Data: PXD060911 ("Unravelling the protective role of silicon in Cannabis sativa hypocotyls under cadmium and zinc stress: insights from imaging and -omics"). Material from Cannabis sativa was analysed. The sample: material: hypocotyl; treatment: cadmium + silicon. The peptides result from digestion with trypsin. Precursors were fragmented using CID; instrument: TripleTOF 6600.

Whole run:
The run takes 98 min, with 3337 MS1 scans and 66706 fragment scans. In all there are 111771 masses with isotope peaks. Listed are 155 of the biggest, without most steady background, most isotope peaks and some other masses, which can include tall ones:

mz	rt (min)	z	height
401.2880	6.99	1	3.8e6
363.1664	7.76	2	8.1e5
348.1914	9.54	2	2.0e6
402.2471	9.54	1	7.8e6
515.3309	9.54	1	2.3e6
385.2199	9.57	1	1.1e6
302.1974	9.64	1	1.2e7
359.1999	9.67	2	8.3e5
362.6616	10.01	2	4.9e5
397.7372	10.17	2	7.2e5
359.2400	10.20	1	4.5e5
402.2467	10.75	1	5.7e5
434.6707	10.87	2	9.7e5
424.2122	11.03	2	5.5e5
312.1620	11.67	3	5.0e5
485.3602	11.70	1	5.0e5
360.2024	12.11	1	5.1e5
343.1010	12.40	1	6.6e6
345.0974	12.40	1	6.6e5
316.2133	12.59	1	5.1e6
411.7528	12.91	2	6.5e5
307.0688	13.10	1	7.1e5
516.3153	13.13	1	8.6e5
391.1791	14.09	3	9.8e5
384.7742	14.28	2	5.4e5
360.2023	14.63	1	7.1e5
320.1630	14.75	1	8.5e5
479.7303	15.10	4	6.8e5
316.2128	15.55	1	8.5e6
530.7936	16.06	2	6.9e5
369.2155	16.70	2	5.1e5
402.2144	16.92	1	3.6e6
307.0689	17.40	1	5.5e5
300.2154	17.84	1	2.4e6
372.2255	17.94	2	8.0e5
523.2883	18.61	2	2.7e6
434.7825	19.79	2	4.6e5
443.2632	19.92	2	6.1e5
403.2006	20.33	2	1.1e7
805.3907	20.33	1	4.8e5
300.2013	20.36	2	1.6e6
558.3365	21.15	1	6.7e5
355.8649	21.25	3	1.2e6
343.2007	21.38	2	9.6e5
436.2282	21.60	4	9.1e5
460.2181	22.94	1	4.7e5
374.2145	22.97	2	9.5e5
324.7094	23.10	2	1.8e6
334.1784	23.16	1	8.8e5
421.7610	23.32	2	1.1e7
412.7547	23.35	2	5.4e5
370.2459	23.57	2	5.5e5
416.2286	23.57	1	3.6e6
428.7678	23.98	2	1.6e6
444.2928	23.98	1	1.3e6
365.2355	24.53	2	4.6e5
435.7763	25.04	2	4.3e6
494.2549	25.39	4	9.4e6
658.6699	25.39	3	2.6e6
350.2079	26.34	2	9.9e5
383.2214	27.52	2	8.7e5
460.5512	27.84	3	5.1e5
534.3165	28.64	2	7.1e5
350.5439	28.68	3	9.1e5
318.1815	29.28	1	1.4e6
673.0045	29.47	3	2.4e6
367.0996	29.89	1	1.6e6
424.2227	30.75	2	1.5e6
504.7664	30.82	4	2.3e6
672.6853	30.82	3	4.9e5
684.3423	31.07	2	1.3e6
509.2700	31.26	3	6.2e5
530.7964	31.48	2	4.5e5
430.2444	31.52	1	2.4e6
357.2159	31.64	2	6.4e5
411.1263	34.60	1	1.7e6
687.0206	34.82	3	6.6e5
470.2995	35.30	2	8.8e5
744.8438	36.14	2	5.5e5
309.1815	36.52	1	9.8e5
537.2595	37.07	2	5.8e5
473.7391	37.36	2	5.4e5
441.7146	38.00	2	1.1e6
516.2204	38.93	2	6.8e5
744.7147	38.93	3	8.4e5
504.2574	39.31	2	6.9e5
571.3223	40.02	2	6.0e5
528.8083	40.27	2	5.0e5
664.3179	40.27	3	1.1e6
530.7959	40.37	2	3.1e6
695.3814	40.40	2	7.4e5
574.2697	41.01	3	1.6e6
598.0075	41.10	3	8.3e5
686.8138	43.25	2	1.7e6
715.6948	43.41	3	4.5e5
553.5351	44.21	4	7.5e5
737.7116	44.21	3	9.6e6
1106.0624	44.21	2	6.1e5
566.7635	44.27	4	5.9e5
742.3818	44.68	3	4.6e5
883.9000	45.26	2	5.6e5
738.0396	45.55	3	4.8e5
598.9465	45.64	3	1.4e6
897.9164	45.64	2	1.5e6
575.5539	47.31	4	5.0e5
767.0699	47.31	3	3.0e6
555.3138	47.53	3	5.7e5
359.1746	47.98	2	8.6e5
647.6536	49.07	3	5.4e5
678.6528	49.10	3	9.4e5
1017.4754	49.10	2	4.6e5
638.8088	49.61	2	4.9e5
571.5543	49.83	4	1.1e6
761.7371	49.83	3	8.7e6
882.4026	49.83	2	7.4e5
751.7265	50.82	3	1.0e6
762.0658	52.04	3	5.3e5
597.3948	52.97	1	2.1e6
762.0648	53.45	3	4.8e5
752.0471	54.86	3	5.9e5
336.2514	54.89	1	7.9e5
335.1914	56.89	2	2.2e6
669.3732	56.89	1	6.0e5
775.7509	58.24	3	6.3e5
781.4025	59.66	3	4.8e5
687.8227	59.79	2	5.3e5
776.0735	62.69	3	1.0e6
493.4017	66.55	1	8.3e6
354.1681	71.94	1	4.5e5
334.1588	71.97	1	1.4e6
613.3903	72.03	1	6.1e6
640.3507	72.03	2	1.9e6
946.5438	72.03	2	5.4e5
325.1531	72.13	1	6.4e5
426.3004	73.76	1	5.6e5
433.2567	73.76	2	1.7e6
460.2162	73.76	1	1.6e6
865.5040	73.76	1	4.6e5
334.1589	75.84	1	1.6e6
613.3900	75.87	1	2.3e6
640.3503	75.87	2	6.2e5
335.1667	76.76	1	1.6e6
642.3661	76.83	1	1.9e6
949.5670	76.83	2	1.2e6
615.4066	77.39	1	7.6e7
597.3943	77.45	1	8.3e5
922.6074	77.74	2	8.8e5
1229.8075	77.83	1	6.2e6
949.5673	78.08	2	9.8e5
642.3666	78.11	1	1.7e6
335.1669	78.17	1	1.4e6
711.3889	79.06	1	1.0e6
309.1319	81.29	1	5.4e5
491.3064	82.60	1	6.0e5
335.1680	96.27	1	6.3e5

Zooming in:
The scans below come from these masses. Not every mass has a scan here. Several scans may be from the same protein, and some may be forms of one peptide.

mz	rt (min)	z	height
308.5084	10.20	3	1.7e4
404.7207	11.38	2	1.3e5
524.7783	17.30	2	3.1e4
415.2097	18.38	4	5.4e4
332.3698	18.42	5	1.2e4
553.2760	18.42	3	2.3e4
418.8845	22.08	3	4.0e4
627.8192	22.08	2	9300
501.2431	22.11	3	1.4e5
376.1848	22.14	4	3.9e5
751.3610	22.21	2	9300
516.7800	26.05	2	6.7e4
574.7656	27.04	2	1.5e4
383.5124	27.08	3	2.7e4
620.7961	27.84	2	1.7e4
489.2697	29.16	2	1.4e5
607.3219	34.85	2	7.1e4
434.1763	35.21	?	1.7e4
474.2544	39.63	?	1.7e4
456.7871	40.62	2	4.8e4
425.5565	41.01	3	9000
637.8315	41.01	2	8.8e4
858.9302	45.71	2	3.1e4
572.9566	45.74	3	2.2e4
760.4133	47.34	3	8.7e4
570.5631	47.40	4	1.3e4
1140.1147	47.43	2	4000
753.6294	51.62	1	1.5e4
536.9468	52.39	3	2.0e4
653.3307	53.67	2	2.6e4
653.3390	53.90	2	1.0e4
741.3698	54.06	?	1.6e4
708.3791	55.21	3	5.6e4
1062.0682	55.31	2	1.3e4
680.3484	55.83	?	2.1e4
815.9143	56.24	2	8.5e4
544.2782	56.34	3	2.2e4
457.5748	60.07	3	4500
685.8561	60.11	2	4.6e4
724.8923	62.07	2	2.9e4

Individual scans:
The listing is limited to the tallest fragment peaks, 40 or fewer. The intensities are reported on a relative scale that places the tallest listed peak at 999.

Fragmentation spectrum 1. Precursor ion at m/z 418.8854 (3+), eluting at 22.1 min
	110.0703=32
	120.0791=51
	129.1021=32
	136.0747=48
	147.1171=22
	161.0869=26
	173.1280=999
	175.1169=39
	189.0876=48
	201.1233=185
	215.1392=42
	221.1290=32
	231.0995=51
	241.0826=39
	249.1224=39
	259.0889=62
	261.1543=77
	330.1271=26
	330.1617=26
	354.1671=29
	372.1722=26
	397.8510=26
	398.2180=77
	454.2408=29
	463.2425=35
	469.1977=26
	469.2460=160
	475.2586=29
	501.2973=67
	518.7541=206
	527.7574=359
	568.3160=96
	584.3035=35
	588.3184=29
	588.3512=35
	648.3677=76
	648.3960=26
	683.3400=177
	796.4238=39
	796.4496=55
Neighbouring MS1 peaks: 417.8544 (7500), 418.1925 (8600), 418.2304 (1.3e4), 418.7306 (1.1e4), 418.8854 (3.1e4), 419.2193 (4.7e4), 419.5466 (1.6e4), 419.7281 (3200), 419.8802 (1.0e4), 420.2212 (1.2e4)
Interpretation: SLEELDVAHNK 99%
Protein: Cell wall hydroxyproline-rich glycoprotein (G4B88_008165, A0A7J6I929)
What each peak is:
- 110.0703: immonium H
- 129.1021: y1-H2O
- 173.1280: a2
- 201.1233: b2
- 259.0889: internal EE
- 261.1543: y2
- 330.1617: b3
- 372.1722: internal LEE
- 398.2180: y3
- 454.2408: y8-H2O++
- 463.2425: y8++
- 469.2460: y4
- 518.7541: y9-H2O++
- 527.7574: y9++
- 568.3160: y5
- 584.3035: y10++
- 683.3400: y6
- 796.4238: y7

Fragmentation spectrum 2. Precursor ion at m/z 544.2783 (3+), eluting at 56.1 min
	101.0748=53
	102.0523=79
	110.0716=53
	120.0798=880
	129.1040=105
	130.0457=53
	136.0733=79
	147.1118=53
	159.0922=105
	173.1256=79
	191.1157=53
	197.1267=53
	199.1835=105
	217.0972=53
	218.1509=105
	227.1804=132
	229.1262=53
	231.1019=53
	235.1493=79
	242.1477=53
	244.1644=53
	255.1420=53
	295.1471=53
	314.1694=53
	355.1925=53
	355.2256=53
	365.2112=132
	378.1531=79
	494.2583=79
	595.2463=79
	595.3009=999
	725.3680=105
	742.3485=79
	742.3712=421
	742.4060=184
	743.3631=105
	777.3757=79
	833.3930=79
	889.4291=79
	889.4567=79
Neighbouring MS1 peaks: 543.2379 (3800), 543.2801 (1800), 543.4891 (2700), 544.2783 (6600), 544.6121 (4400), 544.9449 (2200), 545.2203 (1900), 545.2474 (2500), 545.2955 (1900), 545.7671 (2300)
Interpretation: LLQGSENFFTEFAK 99%
Protein: Peroxidase (A0A803QJY5)
What each peak is:
- 120.0798: immonium F
- 147.1118: y1
- 199.1835: a2
- 218.1509: y2
- 242.1477: internal LQ
- 355.2256: b3
- 365.2112: y3
- 494.2583: y4
- 595.3009: y5
- 742.3712: b7
- 889.4291: b8
- 889.4567: y7

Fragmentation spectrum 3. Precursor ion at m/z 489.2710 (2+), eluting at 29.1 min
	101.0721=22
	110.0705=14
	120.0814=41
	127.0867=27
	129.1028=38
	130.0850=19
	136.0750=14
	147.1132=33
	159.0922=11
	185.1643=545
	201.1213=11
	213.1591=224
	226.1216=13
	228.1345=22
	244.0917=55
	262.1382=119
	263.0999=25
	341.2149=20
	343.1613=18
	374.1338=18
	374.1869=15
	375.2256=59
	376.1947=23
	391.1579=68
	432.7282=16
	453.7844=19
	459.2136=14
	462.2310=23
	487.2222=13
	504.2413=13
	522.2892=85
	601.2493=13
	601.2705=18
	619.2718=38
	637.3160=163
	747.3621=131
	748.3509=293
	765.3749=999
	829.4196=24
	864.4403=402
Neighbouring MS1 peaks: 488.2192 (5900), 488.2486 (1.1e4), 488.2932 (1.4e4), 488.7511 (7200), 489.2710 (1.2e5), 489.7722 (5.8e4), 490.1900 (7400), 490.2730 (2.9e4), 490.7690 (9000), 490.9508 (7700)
Interpretation: IVQDFIDK 99%
Protein: Peroxidase (A0A803QJY5)
What each peak is:
- 120.0814: immonium F
- 129.1028: y1-H2O
- 130.0850: y1-NH3
- 147.1132: y1
- 185.1643: a2
- 213.1591: b2
- 228.1345: internal VQ
- 244.0917: internal QD
- 262.1382: y2
- 263.0999: internal DF
- 341.2149: b3
- 343.1613: internal VQD
- 374.1869: y6-H2O++
- 375.2256: y3
- 391.1579: internal QDF
- 432.7282: y7++
- 504.2413: internal QDFI
- 522.2892: y4
- 637.3160: y5
- 747.3621: y6-H2O
- 748.3509: y6-NH3
- 765.3749: y6
- 864.4403: y7

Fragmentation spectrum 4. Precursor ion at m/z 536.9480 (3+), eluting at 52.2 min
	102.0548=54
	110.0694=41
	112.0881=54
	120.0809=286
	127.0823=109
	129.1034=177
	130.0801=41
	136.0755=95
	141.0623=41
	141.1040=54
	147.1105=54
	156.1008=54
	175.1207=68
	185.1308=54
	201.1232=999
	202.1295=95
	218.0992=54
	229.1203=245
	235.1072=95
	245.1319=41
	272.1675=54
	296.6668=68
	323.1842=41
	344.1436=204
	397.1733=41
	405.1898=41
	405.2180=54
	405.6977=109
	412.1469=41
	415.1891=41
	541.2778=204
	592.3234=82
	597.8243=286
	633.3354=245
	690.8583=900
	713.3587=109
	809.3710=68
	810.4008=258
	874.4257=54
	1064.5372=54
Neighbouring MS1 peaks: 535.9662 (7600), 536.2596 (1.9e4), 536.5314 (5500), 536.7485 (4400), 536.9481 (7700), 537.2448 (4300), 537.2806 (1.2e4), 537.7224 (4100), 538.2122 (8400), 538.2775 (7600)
Interpretation: DLDAIFLNDNRFR 99%
Protein: Cell wall hydroxyproline-rich glycoprotein (G4B88_008165, A0A7J6I929)
What each peak is:
- 112.0881: immonium R-NH3
- 120.0809: immonium F
- 175.1207: y1
- 201.1232: a2
- 229.1203: b2
- 296.6668: y4++
- 344.1436: b3
- 397.1733: b4-H2O
- 415.1891: b4
- 541.2778: y8++
- 592.3234: y4
- 597.8243: y9++
- 633.3354: y10++
- 690.8583: y11++
- 1064.5372: y8-NH3

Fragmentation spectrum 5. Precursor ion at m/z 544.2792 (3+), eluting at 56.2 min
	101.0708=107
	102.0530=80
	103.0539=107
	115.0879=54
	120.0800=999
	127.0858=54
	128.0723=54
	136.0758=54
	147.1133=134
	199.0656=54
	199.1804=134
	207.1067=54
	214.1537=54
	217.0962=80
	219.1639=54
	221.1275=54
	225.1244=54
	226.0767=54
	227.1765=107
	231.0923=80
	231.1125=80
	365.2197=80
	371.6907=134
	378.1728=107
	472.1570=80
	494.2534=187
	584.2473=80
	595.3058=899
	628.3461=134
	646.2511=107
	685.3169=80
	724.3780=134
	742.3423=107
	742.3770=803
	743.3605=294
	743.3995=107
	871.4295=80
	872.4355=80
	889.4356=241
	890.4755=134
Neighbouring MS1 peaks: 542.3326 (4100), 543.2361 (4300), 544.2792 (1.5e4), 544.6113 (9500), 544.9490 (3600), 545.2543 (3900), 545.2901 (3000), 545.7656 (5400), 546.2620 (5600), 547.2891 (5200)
Same precursor as scan 2 and at about the same time. Recurring here: that scan's b7, b8, y1, y3, y4 and y5.
Interpretation: LLQGSENFFTEFAK 99%
Protein: Peroxidase (A0A803QJY5)
What each peak is:
- 101.0708: immonium Q
- 120.0800: immonium F
- 147.1133: y1
- 199.1804: a2
- 227.1765: b2
- 365.2197: y3
- 371.6907: y6++
- 494.2534: y4
- 595.3058: y5
- 724.3780: y6-H2O
- 742.3770: b7
- 871.4295: b8-H2O
- 872.4355: y7-NH3
- 889.4356: b8

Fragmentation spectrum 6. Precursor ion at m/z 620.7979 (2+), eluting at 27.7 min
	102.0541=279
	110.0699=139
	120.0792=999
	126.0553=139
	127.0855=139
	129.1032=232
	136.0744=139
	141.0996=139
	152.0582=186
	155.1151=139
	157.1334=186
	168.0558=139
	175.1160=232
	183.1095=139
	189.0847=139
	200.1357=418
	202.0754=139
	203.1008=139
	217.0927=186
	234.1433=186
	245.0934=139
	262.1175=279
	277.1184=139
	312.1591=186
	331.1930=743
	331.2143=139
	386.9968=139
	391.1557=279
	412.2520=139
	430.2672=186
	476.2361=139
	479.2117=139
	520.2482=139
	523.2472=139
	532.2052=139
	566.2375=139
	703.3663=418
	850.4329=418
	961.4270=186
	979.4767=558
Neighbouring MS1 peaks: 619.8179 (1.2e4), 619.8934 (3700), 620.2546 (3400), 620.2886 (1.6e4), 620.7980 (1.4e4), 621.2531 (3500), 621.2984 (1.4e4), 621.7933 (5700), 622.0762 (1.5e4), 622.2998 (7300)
Interpretation: FNEFEGSVPSK 99%
Protein: Cell wall hydroxyproline-rich glycoprotein (G4B88_008165, A0A7J6I929)
What each peak is:
- 102.0541: immonium E
- 120.0792: immonium F
- 129.1032: y1-H2O
- 234.1433: y2
- 245.0934: b2-NH3
- 262.1175: b2
- 277.1184: internal EF
- 331.1930: y3
- 391.1557: b3
- 412.2520: y4-H2O
- 430.2672: y4
- 703.3663: y7
- 850.4329: y8
- 979.4767: y9

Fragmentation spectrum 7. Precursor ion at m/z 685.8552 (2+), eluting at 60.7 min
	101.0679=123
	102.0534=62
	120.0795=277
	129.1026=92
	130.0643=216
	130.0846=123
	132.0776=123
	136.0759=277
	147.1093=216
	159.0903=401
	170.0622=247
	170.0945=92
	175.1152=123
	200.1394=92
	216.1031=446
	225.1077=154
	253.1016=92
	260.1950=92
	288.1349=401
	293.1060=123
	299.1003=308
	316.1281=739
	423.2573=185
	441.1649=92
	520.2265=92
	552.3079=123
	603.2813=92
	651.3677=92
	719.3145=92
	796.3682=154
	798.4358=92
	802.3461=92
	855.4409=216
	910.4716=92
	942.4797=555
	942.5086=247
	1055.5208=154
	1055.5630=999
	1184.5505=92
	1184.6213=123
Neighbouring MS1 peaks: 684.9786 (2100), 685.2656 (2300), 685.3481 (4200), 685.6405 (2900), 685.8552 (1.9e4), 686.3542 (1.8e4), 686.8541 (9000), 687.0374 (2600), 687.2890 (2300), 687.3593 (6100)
Interpretation: WEISGFVEYIK 99%
Protein: DUF642 domain-containing protein (A0AB40EC82)
What each peak is:
- 102.0534: immonium E
- 120.0795: immonium F
- 129.1026: y1-H2O
- 130.0846: y1-NH3
- 136.0759: immonium Y
- 147.1093: y1
- 159.0903: immonium W
- 260.1950: y2
- 288.1349: a2
- 316.1281: b2
- 423.2573: y3
- 651.3677: y5
- 798.4358: y6
- 942.4797: y8
- 1055.5630: y9
- 1184.6213: y10

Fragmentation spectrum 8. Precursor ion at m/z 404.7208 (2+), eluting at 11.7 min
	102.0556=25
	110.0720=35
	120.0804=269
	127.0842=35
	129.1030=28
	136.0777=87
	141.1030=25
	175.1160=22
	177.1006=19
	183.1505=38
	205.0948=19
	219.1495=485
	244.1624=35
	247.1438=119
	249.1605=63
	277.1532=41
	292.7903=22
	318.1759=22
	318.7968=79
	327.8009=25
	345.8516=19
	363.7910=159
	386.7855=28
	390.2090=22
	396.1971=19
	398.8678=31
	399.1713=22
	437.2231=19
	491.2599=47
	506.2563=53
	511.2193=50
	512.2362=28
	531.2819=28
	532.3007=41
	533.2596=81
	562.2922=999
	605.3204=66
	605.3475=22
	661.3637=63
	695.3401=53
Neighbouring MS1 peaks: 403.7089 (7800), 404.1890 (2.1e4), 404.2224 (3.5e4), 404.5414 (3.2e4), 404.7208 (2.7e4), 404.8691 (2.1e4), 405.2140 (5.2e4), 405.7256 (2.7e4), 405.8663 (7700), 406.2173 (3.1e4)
Interpretation: FVATQSR 90%
Protein: DUF642 domain-containing protein (A0AB40EC82)
What each peak is:
- 120.0804: immonium F
- 175.1160: y1
- 219.1495: a2
- 247.1438: b2
- 318.1759: b3
- 390.2090: y3
- 491.2599: y4
- 562.2922: y5
- 661.3637: y6

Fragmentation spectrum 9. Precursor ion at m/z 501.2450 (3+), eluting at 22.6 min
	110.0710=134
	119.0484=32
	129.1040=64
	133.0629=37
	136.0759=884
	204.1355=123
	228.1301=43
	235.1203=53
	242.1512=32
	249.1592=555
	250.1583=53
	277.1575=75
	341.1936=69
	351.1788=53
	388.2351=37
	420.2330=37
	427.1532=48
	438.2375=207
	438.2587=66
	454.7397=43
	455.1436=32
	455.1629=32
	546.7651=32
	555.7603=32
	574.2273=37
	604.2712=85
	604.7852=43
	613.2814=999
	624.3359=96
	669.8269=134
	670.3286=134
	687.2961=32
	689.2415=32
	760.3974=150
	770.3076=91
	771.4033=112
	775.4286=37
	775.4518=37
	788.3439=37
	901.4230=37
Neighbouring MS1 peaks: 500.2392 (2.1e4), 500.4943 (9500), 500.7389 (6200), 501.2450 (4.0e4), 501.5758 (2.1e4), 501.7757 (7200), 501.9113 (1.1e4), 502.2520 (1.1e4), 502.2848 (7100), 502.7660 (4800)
Interpretation: YIDSDHFSVPHGK 99%
Protein: DUF642 domain-containing protein (A0AB40EC82)
What each peak is:
- 110.0710: immonium H
- 136.0759: immonium Y
- 204.1355: y2
- 235.1203: internal PH
- 249.1592: a2
- 277.1575: b2
- 341.1936: y3
- 420.2330: y4-H2O
- 438.2375: y4
- 454.7397: y8++
- 546.7651: y10-H2O++
- 555.7603: y10++
- 604.2712: y11-H2O++
- 613.2814: y11++
- 624.3359: y6
- 669.8269: y12++
- 670.3286: y12++ isotope
- 771.4033: y7

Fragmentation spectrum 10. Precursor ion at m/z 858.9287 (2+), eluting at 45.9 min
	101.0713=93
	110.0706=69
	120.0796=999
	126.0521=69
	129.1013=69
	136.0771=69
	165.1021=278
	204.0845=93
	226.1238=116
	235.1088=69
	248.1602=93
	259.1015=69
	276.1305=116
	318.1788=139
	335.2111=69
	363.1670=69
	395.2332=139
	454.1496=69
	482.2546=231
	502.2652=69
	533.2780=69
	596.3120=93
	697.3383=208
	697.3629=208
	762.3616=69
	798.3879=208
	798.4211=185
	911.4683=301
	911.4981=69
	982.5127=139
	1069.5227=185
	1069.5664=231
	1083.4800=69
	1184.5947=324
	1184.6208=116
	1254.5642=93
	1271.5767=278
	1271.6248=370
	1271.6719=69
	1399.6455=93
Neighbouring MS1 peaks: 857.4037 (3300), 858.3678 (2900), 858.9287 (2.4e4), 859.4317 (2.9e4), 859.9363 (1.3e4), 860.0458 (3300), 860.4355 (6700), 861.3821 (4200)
Interpretation: GLFQSDSALTTNSFTK 99%
Protein: Peroxidase (A0A803QJY5)
What each peak is:
- 101.0713: immonium Q
- 120.0796: immonium F
- 235.1088: internal SF
- 248.1602: y2
- 318.1788: b3
- 395.2332: y3
- 482.2546: y4
- 533.2780: b5
- 596.3120: y5
- 697.3629: y6
- 798.3879: y7
- 911.4981: y8
- 982.5127: y9
- 1069.5664: y10
- 1184.5947: y11
- 1254.5642: y12-NH3
- 1271.6248: y12
- 1399.6455: y13

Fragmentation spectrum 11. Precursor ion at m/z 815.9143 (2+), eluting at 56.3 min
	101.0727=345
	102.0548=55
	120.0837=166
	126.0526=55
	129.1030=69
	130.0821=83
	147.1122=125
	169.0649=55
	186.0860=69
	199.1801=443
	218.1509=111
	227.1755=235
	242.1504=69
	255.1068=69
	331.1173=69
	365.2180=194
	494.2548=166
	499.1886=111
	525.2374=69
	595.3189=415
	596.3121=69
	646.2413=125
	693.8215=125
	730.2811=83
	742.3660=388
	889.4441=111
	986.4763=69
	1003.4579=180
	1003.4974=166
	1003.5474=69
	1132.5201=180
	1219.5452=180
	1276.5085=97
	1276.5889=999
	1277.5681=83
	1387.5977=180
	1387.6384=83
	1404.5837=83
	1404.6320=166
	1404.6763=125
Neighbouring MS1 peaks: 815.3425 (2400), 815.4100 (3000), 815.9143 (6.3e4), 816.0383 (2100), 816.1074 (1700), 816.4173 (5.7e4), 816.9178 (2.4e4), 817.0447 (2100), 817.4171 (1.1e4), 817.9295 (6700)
The same neutral mass as scan 2, in a different charge state and at about the same time. Recurring here: that scan's b7, b8, y1, y2, y3 and y4.
Interpretation: LLQGSENFFTEFAK 99%
Protein: Peroxidase (A0A803QJY5)
What each peak is:
- 102.0548: immonium E
- 120.0837: immonium F
- 129.1030: y1-H2O
- 147.1122: y1
- 186.0860: internal QG
- 199.1801: a2
- 218.1509: y2
- 227.1755: b2
- 242.1504: internal LQ
- 365.2180: y3
- 494.2548: y4
- 525.2374: internal FFTE
- 595.3189: y5
- 693.8215: y12-H2O++
- 742.3660: b7
- 889.4441: b8
- 986.4763: y8-NH3
- 1003.4974: y8
- 1132.5201: y9
- 1219.5452: y10
- 1276.5889: y11
- 1387.5977: y12-NH3
- 1404.6320: y12

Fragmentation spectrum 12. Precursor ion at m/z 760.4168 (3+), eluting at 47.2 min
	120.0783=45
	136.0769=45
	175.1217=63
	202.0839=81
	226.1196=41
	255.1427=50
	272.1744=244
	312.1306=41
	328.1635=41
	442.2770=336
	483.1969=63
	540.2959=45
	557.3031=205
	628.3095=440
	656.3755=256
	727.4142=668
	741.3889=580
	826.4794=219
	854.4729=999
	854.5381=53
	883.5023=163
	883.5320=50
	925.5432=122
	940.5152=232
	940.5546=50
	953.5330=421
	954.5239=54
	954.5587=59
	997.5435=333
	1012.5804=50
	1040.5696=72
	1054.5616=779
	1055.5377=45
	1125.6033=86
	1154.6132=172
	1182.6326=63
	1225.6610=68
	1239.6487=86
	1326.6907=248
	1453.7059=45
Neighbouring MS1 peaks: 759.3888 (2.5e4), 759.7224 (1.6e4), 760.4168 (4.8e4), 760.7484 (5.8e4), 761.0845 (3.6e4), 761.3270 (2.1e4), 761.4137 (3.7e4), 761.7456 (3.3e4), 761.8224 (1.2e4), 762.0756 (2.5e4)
Interpretation: RNIEDLIVSGGAGGGGVAVDAVPR 99%
Protein: 60S acidic ribosomal protein P1 (A0A803NTQ5)
What each peak is:
- 136.0769: b2++
- 175.1217: y1
- 202.0839: internal SGG
- 255.1427: y2-NH3
- 272.1744: y2
- 442.2770: y4
- 540.2959: b10-H2O++
- 557.3031: y5
- 628.3095: b5
- 656.3755: y6
- 727.4142: y7
- 741.3889: b6
- 826.4794: y8
- 854.4729: b7
- 883.5023: y9
- 925.5432: a8
- 940.5152: y10
- 953.5330: b8
- 997.5435: y11
- 1012.5804: a9
- 1040.5696: b9
- 1054.5616: y12
- 1125.6033: y13
- 1154.6132: b11
- 1182.6326: y14
- 1225.6610: b12
- 1239.6487: y15
- 1326.6907: y16

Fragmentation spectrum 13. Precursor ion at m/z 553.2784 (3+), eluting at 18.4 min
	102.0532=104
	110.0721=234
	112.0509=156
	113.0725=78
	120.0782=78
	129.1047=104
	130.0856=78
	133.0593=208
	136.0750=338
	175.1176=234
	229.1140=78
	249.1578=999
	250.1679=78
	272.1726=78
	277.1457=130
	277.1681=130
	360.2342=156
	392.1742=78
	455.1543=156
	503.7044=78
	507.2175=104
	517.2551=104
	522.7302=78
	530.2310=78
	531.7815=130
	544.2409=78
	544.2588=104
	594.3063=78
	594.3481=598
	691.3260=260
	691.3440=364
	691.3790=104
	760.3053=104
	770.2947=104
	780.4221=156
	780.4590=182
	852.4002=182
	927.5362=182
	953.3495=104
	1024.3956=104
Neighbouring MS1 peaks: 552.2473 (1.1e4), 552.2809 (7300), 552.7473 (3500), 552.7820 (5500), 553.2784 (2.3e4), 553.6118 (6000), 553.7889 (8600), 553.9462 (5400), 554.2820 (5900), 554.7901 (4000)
Compared with scan 9, this peptide measures about 156.10 Da heavier. Shifted by that mass, divided by the ion's charge: that scan's y2 to 360.2342 (y3 here), y4 to 594.3481 (y5 here), y11++ to 691.3260 (y12++ here).
Interpretation: YIDSDHFSVPHGKR 90%
Protein: DUF642 domain-containing protein (A0AB40EC82)
What each peak is:
- 110.0721: immonium H
- 120.0782: immonium F
- 136.0750: immonium Y
- 175.1176: y1
- 249.1578: a2
- 360.2342: y3
- 392.1742: b3
- 594.3481: y5
- 691.3260: y12++
- 780.4590: y7

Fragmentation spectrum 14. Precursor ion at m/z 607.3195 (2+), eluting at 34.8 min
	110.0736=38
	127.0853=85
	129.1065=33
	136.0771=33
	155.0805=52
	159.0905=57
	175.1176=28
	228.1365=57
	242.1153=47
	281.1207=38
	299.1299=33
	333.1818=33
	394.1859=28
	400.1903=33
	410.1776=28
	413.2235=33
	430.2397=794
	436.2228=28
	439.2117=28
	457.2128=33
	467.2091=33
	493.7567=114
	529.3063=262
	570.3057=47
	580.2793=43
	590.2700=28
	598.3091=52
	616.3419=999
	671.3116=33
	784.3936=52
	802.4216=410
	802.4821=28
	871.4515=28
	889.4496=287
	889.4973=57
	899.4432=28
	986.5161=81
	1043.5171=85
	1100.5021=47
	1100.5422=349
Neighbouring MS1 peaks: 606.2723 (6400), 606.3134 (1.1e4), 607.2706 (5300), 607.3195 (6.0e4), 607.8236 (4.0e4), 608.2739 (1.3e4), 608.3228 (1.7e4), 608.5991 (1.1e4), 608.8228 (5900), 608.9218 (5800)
Interpretation: IGGPSWSVPTGR 99%
Protein: Peroxidase (A0A803QJY5)
What each peak is:
- 127.0853: internal GP-CO
- 155.0805: internal GP
- 159.0905: immonium W
- 175.1176: y1
- 228.1365: b3
- 333.1818: y3
- 430.2397: y4
- 436.2228: y8-H2O++
- 493.7567: y9++
- 529.3063: y5
- 570.3057: a6
- 580.2793: b6-H2O
- 598.3091: b6
- 616.3419: y6
- 784.3936: b8
- 802.4216: y7
- 871.4515: y8-H2O
- 889.4496: y8
- 986.5161: y9
- 1043.5171: y10
- 1100.5422: y11

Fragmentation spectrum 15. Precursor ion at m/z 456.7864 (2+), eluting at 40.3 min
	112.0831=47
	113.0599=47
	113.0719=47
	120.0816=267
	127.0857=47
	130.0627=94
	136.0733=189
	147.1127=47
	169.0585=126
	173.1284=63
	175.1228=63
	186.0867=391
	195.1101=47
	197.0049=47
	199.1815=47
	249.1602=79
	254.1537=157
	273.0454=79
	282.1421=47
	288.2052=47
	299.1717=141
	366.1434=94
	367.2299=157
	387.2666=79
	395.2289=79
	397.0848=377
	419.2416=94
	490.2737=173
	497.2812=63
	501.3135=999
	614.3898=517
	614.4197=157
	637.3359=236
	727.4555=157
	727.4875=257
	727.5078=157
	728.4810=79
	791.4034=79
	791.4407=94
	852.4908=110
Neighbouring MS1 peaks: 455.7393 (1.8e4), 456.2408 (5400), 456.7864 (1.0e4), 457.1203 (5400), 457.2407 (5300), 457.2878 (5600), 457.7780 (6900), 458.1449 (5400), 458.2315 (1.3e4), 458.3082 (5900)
Interpretation: ANLLNVLR 99%
Protein: Uncharacterized protein (G4B88_012635, A0A7J6H0Y7)
What each peak is:
- 169.0585: b2-NH3
- 186.0867: b2
- 282.1421: b3-NH3
- 288.2052: y2
- 299.1717: b3
- 387.2666: y3
- 395.2289: b4-NH3
- 501.3135: y4
- 614.3898: y5
- 727.4875: y6

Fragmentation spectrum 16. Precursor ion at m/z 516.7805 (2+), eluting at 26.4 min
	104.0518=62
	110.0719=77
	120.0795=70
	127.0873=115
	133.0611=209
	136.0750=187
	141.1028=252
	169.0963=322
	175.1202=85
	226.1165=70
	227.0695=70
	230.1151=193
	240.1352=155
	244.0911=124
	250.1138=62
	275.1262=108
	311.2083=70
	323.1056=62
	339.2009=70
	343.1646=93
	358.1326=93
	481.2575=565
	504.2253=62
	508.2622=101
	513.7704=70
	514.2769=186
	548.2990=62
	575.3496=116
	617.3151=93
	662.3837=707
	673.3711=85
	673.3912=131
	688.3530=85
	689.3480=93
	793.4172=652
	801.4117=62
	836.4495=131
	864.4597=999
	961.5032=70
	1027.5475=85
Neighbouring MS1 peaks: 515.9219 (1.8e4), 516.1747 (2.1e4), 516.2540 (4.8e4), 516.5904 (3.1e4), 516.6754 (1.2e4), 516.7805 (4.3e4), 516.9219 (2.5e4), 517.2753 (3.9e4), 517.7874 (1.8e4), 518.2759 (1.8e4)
Interpretation: APAMSSSLIR 99%
Protein: Peroxidase (A0A803QJY5)
What each peak is:
- 104.0518: immonium M
- 141.1028: a2
- 169.0963: b2
- 175.1202: y1
- 240.1352: b3
- 481.2575: y9++
- 508.2622: p-NH3++
- 575.3496: y5
- 662.3837: y6
- 793.4172: y7
- 864.4597: y8
- 961.5032: y9

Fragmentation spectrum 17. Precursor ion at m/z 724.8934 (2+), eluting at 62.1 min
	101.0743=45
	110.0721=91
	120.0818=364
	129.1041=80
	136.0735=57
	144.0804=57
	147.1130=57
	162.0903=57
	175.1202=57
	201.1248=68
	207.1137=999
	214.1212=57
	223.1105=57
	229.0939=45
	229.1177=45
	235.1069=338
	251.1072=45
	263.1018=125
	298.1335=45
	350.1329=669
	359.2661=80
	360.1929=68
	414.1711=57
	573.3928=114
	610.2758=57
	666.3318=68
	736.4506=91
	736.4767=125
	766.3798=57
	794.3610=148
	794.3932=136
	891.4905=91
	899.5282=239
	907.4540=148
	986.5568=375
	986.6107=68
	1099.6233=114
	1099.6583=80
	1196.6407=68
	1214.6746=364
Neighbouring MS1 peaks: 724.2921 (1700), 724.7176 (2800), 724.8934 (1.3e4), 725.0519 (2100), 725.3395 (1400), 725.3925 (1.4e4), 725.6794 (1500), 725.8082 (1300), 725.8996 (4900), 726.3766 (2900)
Interpretation: SFDLSYYTLVLK 99%
Protein: Peroxidase (A0A803QJY5)
What each peak is:
- 120.0818: immonium F
- 136.0735: immonium Y
- 147.1130: y1
- 201.1248: internal LS
- 207.1137: a2
- 229.1177: internal DL
- 235.1069: b2
- 263.1018: internal FD
- 350.1329: b3
- 359.2661: y3
- 573.3928: y5
- 736.4506: y6
- 899.5282: y7
- 986.5568: y8
- 1099.6233: y9
- 1196.6407: y10-H2O
- 1214.6746: y10

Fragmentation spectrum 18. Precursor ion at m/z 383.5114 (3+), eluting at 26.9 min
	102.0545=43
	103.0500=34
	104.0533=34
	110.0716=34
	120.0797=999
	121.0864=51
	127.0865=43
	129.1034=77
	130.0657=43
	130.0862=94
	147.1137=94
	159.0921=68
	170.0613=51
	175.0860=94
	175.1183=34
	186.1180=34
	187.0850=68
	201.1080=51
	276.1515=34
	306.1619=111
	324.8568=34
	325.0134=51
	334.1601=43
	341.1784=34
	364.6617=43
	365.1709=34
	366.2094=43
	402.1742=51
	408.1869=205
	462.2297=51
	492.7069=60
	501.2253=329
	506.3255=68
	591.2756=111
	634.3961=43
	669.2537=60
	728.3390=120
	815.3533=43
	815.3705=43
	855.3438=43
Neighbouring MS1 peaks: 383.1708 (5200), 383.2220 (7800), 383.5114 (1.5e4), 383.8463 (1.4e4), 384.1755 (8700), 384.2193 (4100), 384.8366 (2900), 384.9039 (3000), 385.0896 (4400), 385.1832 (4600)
Interpretation: FWSHEWEK 99%
Protein: Uncharacterized protein (G4B88_012635, A0A7J6H0Y7)
What each peak is:
- 102.0545: immonium E
- 110.0716: immonium H
- 120.0797: immonium F
- 129.1034: y1-H2O
- 130.0657: y2-NH3++
- 130.0862: y1-NH3
- 147.1137: y1
- 159.0921: immonium W
- 276.1515: y2
- 306.1619: a2
- 334.1601: b2
- 408.1869: y6++
- 462.2297: y3
- 492.7069: b7-H2O++
- 501.2253: y7++
- 591.2756: y4
- 728.3390: y5
- 815.3705: y6
- 855.3438: b6-H2O

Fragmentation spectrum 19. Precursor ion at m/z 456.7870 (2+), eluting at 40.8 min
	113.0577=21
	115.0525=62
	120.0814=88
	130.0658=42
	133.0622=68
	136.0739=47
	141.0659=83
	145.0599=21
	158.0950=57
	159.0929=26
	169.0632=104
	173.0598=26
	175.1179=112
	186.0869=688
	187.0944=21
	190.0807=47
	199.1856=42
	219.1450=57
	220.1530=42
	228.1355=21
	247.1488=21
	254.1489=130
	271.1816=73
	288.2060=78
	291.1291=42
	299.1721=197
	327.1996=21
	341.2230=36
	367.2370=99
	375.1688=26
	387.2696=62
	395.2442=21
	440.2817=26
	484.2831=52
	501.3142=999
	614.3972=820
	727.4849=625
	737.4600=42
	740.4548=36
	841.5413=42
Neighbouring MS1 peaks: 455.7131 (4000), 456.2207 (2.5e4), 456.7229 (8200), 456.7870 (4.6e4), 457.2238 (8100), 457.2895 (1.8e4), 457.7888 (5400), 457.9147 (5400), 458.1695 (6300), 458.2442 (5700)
The same precursor as scan 15. Shared peaks include that scan's b2, b3, y2, y3, y4, y5 and y6.
Interpretation: ANLLNVLR 99%
Protein: Uncharacterized protein (G4B88_012635, A0A7J6H0Y7)
What each peak is:
- 158.0950: a2
- 169.0632: b2-NH3
- 175.1179: y1
- 186.0869: b2
- 228.1355: internal NL
- 271.1816: a3
- 288.2060: y2
- 299.1721: b3
- 387.2696: y3
- 484.2831: y4-NH3
- 501.3142: y4
- 614.3972: y5
- 727.4849: y6
- 841.5413: y7

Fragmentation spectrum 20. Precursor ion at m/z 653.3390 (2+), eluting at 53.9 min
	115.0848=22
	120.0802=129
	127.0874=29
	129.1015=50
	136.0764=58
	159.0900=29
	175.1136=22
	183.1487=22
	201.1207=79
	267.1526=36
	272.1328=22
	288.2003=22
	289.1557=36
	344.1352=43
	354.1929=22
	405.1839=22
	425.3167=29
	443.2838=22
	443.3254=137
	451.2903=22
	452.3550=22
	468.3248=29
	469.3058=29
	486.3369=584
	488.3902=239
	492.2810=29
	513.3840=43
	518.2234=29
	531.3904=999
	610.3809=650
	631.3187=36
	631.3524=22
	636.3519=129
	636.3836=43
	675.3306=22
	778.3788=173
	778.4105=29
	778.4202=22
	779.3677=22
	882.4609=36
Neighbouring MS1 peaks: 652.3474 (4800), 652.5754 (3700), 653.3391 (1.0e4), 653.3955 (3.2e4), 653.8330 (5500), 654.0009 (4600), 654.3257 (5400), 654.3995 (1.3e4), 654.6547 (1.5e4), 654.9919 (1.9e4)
Interpretation: DLDAIFLNDNR 85%
Protein: Cell wall hydroxyproline-rich glycoprotein (G4B88_008165, A0A7J6I929)
What each peak is:
- 120.0802: immonium F
- 201.1207: a2
- 272.1328: y2-NH3
- 518.2234: y4
- 631.3187: y5
- 675.3306: b6
- 778.3788: y6

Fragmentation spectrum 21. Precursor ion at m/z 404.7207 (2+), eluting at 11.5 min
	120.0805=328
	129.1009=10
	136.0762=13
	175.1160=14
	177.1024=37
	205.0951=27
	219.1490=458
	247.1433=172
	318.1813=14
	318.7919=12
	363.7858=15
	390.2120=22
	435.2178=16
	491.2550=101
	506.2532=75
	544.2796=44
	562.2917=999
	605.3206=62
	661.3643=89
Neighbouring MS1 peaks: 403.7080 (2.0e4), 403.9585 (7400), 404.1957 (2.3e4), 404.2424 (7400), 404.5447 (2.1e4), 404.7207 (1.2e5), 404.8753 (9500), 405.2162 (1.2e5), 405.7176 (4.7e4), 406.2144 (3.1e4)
Same precursor as scan 8 and at about the same time. Shared peaks include that scan's b2, b3, y1, y3, y4, y5 and y6.
Interpretation: FVATQSR 99%
Protein: DUF642 domain-containing protein (A0AB40EC82)
What each peak is:
- 120.0805: immonium F
- 175.1160: y1
- 219.1490: a2
- 247.1433: b2
- 318.1813: b3
- 390.2120: y3
- 491.2550: y4
- 544.2796: y5-H2O
- 562.2917: y5
- 661.3643: y6

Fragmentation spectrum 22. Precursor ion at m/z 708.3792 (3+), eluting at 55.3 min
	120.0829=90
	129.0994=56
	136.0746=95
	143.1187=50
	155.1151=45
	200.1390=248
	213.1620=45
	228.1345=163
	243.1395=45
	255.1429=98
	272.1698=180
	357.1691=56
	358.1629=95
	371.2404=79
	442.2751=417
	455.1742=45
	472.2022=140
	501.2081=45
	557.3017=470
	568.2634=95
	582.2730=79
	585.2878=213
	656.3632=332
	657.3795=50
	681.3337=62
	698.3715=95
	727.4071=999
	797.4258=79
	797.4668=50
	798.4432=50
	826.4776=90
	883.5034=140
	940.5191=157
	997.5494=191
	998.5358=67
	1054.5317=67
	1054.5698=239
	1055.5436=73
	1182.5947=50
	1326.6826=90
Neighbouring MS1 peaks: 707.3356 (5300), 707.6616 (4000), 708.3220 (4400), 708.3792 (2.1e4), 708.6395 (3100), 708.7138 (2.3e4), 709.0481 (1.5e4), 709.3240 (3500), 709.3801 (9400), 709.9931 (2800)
Against scan 12, this peptide measures about 156.11 Da lighter. The peaks in common include scan 12's y6, y7, y8, y9, y10, y11, y12 and y16. Shifted by that mass: scan 12's b5 to 472.2022 (b4 here), b6 to 585.2878 (b5 here), b7 to 698.3715 (b6 here), b8 to 797.4258 (b7 here).
Interpretation: NIEDLIVSGGAGGGGVAVDAVPR 99%
Protein: 60S acidic ribosomal protein P1 (A0A803NTQ5)
What each peak is:
- 200.1390: a2
- 228.1345: b2
- 255.1429: y2-NH3
- 272.1698: y2
- 358.1629: internal IED
- 371.2404: y3
- 442.2751: y4
- 455.1742: b4-NH3
- 472.2022: b4
- 557.3017: y5
- 568.2634: b5-NH3
- 585.2878: b5
- 656.3632: y6
- 681.3337: b6-NH3
- 698.3715: b6
- 727.4071: y7
- 797.4258: b7
- 826.4776: y8
- 883.5034: y9
- 940.5191: y10
- 997.5494: y11
- 1054.5698: y12
- 1326.6826: y16

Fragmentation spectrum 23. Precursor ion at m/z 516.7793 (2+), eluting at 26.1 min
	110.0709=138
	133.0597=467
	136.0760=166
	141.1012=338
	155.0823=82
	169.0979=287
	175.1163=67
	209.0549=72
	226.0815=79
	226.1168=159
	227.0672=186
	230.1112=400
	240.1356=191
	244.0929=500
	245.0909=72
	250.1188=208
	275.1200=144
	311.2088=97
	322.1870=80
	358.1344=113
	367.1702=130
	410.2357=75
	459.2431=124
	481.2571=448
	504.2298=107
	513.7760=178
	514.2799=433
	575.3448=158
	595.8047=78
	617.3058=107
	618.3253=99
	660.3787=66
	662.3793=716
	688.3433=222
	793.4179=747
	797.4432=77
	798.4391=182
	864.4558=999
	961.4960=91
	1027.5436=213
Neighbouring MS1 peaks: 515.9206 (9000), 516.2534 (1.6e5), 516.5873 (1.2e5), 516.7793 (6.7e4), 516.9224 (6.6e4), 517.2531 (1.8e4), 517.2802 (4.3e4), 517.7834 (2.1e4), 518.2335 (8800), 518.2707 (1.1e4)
Same precursor as scan 16 and at about the same time. Shared peaks include scan 16's b3, y1, y5, y6, y7, y8, y9 and y9++.
Interpretation: APAMSSSLIR 99%
Protein: Peroxidase (A0A803QJY5)
What each peak is:
- 141.1012: a2
- 169.0979: b2
- 175.1163: y1
- 240.1356: b3
- 481.2571: y9++
- 575.3448: y5
- 662.3793: y6
- 793.4179: y7
- 864.4558: y8
- 961.4960: y9

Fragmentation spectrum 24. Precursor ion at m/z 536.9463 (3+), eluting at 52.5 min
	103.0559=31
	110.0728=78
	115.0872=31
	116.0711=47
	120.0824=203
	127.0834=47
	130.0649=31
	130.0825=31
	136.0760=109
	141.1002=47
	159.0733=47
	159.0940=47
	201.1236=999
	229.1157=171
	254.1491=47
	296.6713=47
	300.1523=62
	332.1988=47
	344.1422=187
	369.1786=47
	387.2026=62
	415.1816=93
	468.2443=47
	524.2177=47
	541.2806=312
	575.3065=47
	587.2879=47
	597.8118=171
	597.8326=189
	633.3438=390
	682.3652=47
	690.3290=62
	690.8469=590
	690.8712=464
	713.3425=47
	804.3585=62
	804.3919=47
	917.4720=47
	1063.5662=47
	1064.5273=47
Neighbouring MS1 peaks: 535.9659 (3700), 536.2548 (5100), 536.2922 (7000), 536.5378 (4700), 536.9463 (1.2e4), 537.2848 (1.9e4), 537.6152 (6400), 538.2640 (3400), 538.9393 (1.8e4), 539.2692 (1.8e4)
The same precursor as scan 4 and at about the same time. The peaks in common include that scan's b2, b3, b4, y4++, y8++, y9++, y10++ and y11++.
Interpretation: DLDAIFLNDNRFR 90%
Protein: Cell wall hydroxyproline-rich glycoprotein (G4B88_008165, A0A7J6I929)
What each peak is:
- 120.0824: immonium F
- 201.1236: a2
- 229.1157: b2
- 296.6713: y4++
- 332.1988: internal AIF
- 344.1422: b3
- 415.1816: b4
- 541.2806: y8++
- 575.3065: y4-NH3
- 597.8326: y9++
- 633.3438: y10++
- 690.3290: y5-NH3
- 690.8469: y11++
- 917.4720: y7-NH3
- 1064.5273: y8-NH3

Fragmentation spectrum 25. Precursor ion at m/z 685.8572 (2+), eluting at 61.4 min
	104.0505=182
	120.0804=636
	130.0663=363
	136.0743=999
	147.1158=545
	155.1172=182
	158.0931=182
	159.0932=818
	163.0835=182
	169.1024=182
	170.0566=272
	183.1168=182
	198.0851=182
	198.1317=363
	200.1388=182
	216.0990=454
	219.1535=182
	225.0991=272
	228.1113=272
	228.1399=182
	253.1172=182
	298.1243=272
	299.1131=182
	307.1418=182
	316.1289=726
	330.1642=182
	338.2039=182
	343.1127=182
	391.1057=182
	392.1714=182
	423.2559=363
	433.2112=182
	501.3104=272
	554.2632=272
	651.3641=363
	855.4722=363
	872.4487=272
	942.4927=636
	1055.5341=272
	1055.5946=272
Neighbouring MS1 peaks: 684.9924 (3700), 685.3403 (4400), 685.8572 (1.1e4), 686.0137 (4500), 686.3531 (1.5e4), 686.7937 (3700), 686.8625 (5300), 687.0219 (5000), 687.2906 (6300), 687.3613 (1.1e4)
Same precursor as scan 7. Recurring here: scan 7's b2, y3, y5 and y8.
Interpretation: WEISGFVEYIK 99%
Protein: DUF642 domain-containing protein (A0AB40EC82)
What each peak is:
- 120.0804: immonium F
- 136.0743: immonium Y
- 159.0932: immonium W
- 298.1243: b2-H2O
- 316.1289: b2
- 330.1642: internal EIS
- 423.2559: y3
- 433.2112: internal GFVE
- 651.3641: y5
- 855.4722: y7
- 942.4927: y8
- 1055.5946: y9

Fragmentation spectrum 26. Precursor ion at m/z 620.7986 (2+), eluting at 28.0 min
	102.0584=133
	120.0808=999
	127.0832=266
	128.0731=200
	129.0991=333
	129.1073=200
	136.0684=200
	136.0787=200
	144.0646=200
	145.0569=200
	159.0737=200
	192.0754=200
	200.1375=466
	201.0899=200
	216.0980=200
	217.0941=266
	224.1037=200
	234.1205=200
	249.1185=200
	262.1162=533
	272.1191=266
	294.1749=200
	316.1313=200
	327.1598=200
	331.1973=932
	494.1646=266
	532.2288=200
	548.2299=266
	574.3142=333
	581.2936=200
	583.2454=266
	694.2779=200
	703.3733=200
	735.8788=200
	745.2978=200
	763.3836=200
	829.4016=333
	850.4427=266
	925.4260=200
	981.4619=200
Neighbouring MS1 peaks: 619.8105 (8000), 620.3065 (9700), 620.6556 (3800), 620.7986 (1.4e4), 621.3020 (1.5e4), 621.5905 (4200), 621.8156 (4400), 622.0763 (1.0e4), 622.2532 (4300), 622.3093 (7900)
Same precursor as scan 6 and at about the same time. Shared peaks include that scan's b2, y3, y7 and y8.
Interpretation: FNEFEGSVPSK 99%
Protein: Cell wall hydroxyproline-rich glycoprotein (G4B88_008165, A0A7J6I929)
What each peak is:
- 120.0808: immonium F
- 234.1205: a2
- 262.1162: b2
- 331.1973: y3
- 574.3142: y6
- 703.3733: y7
- 850.4427: y8

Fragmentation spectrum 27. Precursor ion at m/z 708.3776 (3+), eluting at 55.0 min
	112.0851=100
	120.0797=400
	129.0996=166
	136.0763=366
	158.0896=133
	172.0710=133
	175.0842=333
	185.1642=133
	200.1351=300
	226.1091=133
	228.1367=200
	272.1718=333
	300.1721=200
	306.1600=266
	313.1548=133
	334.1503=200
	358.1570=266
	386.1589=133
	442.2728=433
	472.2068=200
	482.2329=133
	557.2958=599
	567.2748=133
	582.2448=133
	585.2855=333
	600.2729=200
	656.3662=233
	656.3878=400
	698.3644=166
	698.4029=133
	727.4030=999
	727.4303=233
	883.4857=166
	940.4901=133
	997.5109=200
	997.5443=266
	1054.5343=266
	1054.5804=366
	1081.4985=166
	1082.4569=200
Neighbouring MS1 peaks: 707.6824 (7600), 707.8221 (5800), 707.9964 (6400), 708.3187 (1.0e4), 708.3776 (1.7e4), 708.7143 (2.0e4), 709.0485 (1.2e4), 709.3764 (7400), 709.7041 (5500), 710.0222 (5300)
Same precursor as scan 22 and at about the same time. Shared peaks include scan 22's y2, y4, y5, y6, y7, y9, y11 and y12.
Interpretation: NIEDLIVSGGAGGGGVAVDAVPR 99%
Protein: 60S acidic ribosomal protein P1 (A0A803NTQ5)
What each peak is:
- 112.0851: immonium R-NH3
- 158.0896: y1-NH3
- 172.0710: internal GGG
- 200.1351: a2
- 228.1367: b2
- 272.1718: y2
- 358.1570: internal IED
- 442.2728: y4
- 472.2068: b4
- 557.2958: y5
- 567.2748: b5-H2O
- 585.2855: b5
- 656.3662: y6
- 698.3644: b6
- 727.4030: y7
- 883.4857: y9
- 997.5443: y11
- 1054.5804: y12

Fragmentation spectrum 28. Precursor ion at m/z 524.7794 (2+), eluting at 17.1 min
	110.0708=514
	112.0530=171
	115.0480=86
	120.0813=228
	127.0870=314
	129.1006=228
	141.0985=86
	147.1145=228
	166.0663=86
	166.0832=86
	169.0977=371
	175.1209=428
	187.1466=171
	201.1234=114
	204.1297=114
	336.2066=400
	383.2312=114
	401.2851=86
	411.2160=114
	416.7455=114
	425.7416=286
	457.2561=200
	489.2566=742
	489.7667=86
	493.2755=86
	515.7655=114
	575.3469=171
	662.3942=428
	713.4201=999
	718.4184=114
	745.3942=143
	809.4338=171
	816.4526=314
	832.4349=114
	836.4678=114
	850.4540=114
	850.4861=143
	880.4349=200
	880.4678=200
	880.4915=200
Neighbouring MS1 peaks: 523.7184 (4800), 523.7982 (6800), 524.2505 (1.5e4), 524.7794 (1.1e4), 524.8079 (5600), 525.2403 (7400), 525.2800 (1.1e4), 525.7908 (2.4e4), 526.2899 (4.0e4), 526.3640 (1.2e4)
Relative to scan 16, this peptide measures about 16.00 Da heavier. The peaks in common include that scan's b2, y1, y5 and y6. Moved by the same mass, divided by the ion's charge: scan 16's y7 to 809.4338, y8 to 880.4678, y9++ to 489.2566.
Interpretation: APAM[Oxidation]SSSLIR 99%
Protein: Peroxidase (A0A803QJY5)
What each peak is:
- 169.0977: b2
- 175.1209: y1
- 401.2851: y3
- 489.2566: y9++
- 515.7655: p-H2O++
- 575.3469: y5
- 662.3942: y6
- 809.4338: y7
- 880.4678: y8

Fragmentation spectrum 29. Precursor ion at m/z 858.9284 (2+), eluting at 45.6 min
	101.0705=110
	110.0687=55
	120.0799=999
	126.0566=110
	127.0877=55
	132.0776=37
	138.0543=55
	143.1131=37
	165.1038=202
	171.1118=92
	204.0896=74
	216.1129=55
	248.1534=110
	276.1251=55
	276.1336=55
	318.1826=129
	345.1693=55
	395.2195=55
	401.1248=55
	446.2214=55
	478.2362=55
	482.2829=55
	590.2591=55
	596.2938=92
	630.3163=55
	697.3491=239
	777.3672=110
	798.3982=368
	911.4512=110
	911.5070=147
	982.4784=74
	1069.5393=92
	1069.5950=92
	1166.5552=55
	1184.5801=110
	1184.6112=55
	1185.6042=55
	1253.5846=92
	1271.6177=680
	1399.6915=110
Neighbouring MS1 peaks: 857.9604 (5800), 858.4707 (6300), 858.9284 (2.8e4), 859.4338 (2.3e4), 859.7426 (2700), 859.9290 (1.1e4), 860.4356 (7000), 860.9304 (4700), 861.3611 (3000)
The same precursor as scan 10 and at about the same time. Recurring here: that scan's b3, y6, y7, y11 and y12.
Interpretation: GLFQSDSALTTNSFTK 99%
Protein: Peroxidase (A0A803QJY5)
What each peak is:
- 101.0705: immonium Q
- 120.0799: immonium F
- 171.1118: b2
- 276.1336: internal FQ
- 318.1826: b3
- 596.2938: y5
- 697.3491: y6
- 798.3982: y7
- 1069.5393: y10
- 1166.5552: y11-H2O
- 1184.5801: y11
- 1253.5846: y12-H2O
- 1271.6177: y12
- 1399.6915: y13

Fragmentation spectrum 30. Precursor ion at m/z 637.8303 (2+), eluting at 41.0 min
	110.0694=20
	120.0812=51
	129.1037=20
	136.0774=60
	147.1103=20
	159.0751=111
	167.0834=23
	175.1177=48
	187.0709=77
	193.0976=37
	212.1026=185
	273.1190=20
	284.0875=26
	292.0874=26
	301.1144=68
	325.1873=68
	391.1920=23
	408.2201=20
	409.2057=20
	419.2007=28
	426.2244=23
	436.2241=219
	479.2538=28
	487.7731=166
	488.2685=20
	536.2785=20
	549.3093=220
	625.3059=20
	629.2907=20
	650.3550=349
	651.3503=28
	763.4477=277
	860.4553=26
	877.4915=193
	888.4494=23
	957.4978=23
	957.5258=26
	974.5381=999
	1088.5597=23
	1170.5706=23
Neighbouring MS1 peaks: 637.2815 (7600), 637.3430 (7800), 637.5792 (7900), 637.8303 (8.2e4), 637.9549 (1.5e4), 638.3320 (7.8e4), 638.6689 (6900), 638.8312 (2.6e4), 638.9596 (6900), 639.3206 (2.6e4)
Interpretation: DANPNLTLGGFR 99%
Protein: Peroxidase (A0A803QJY5)
What each peak is:
- 120.0812: immonium F
- 159.0751: a2
- 175.1177: y1
- 187.0709: b2
- 212.1026: internal NP
- 273.1190: a3
- 284.0875: b3-NH3
- 301.1144: b3
- 325.1873: internal PNL
- 419.2007: y4-NH3
- 436.2241: y4
- 479.2538: y9-NH3++
- 487.7731: y9++
- 536.2785: y10-NH3++
- 549.3093: y5
- 625.3059: b6
- 650.3550: y6
- 763.4477: y7
- 860.4553: y8-NH3
- 877.4915: y8
- 957.5258: y9-NH3
- 974.5381: y9

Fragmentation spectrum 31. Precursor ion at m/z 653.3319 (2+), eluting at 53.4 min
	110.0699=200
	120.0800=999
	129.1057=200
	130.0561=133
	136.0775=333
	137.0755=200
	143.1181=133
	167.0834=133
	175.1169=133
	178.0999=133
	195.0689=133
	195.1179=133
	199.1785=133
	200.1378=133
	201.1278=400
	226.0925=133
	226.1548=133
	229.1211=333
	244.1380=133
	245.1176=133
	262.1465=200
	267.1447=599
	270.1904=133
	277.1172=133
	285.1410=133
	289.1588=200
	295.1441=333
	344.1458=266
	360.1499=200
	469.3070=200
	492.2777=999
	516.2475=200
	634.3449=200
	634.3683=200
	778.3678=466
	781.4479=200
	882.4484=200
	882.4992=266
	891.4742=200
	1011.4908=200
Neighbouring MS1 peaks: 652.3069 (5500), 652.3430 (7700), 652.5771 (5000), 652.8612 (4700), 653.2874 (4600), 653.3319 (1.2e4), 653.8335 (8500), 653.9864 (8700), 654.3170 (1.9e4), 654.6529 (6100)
Relative to scan 4, the neutral mass is about 303.17 Da lighter. The peaks in common include scan 4's b2, b3 and y1. Shifted by that mass: scan 4's y4 to 289.1588 (y2 here).
Interpretation: DLDAIFLNDNR 95%
Protein: Cell wall hydroxyproline-rich glycoprotein (G4B88_008165, A0A7J6I929)
What each peak is:
- 120.0800: immonium F
- 175.1169: y1
- 229.1211: b2
- 289.1588: y2
- 344.1458: b3
- 891.4742: y7

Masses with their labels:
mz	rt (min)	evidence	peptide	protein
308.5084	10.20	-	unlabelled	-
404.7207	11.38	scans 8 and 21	FVATQSR	DUF642 domain-containing protein (A0AB40EC82)
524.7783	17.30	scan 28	APAM[Oxidation]SSSLIR	Peroxidase (A0A803QJY5)
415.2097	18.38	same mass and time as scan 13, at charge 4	YIDSDHFSVPHGKR	DUF642 domain-containing protein (A0AB40EC82)
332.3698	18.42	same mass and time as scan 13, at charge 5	YIDSDHFSVPHGKR	DUF642 domain-containing protein (A0AB40EC82)
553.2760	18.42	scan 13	YIDSDHFSVPHGKR	DUF642 domain-containing protein (A0AB40EC82)
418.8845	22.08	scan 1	SLEELDVAHNK	Cell wall hydroxyproline-rich glycoprotein (A0A7J6I929)
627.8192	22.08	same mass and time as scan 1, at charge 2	SLEELDVAHNK	Cell wall hydroxyproline-rich glycoprotein (A0A7J6I929)
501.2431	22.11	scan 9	YIDSDHFSVPHGK	DUF642 domain-containing protein (A0AB40EC82)
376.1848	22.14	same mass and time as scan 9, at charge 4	YIDSDHFSVPHGK	DUF642 domain-containing protein (A0AB40EC82)
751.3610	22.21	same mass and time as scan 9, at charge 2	YIDSDHFSVPHGK	DUF642 domain-containing protein (A0AB40EC82)
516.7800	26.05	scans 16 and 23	APAMSSSLIR	Peroxidase (A0A803QJY5)
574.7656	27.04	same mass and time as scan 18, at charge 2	FWSHEWEK	Uncharacterized protein (A0A7J6H0Y7)
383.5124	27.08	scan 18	FWSHEWEK	Uncharacterized protein (A0A7J6H0Y7)
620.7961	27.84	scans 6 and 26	FNEFEGSVPSK	Cell wall hydroxyproline-rich glycoprotein (A0A7J6I929)
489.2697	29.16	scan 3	IVQDFIDK	Peroxidase (A0A803QJY5)
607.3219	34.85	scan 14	IGGPSWSVPTGR	Peroxidase (A0A803QJY5)
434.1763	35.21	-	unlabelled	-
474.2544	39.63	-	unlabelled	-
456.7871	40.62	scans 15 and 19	ANLLNVLR	Uncharacterized protein (A0A7J6H0Y7)
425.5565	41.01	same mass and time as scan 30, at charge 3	DANPNLTLGGFR	Peroxidase (A0A803QJY5)
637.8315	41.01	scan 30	DANPNLTLGGFR	Peroxidase (A0A803QJY5)
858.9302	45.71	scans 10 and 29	GLFQSDSALTTNSFTK	Peroxidase (A0A803QJY5)
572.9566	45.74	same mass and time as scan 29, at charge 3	GLFQSDSALTTNSFTK	Peroxidase (A0A803QJY5)
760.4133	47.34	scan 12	RNIEDLIVSGGAGGGGVAVDAVPR	60S acidic ribosomal protein P1 (A0A803NTQ5)
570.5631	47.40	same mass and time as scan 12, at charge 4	RNIEDLIVSGGAGGGGVAVDAVPR	60S acidic ribosomal protein P1 (A0A803NTQ5)
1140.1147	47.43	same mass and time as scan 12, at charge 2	RNIEDLIVSGGAGGGGVAVDAVPR	60S acidic ribosomal protein P1 (A0A803NTQ5)
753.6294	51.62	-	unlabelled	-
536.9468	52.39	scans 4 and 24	DLDAIFLNDNRFR	Cell wall hydroxyproline-rich glycoprotein (A0A7J6I929)
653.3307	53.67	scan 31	DLDAIFLNDNR	Cell wall hydroxyproline-rich glycoprotein (A0A7J6I929)
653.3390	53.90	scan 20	DLDAIFLNDNR	Cell wall hydroxyproline-rich glycoprotein (A0A7J6I929)
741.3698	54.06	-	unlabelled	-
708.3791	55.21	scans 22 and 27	NIEDLIVSGGAGGGGVAVDAVPR	60S acidic ribosomal protein P1 (A0A803NTQ5)
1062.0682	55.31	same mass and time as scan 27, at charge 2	NIEDLIVSGGAGGGGVAVDAVPR	60S acidic ribosomal protein P1 (A0A803NTQ5)
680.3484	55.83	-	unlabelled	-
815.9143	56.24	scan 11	LLQGSENFFTEFAK	Peroxidase (A0A803QJY5)
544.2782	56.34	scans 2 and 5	LLQGSENFFTEFAK	Peroxidase (A0A803QJY5)
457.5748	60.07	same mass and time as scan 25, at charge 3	WEISGFVEYIK	DUF642 domain-containing protein (A0AB40EC82)
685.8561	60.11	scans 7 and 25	WEISGFVEYIK	DUF642 domain-containing protein (A0AB40EC82)
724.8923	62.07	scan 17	SFDLSYYTLVLK	Peroxidase (A0A803QJY5)

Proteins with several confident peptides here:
- Scans 1, 4, 6, 20, 24, 26 and 31: 4 peptides of Cell wall hydroxyproline-rich glycoprotein (G4B88_008165, A0A7J6I929). These scans cover residues 179-189, 194-206 and 290-300 of its 777 residues.
- Scans 2, 3, 5, 10, 11, 14, 16, 17, 23, 28, 29 and 30: 7 peptides of Peroxidase (A0A803QJY5). These scans cover residues 40-47, 52-61, 89-100, 134-145, 250-261, 264-279 and 285-298 of its 324 residues.
- Scans 7, 8, 9, 13, 21 and 25: 4 peptides of DUF642 domain-containing protein (A0AB40EC82). These scans cover residues 54-64, 237-250 and 321-327 of its 364 residues.
- Scans 12, 22 and 27: 2 peptides of 60S acidic ribosomal protein P1 (A0A803NTQ5). These scans cover residues 53-76 of its 120 residues.
- Scans 15, 18 and 19: 2 peptides of Uncharacterized protein (G4B88_012635, A0A7J6H0Y7). These scans cover residues 115-122 and 147-154 of its 230 residues.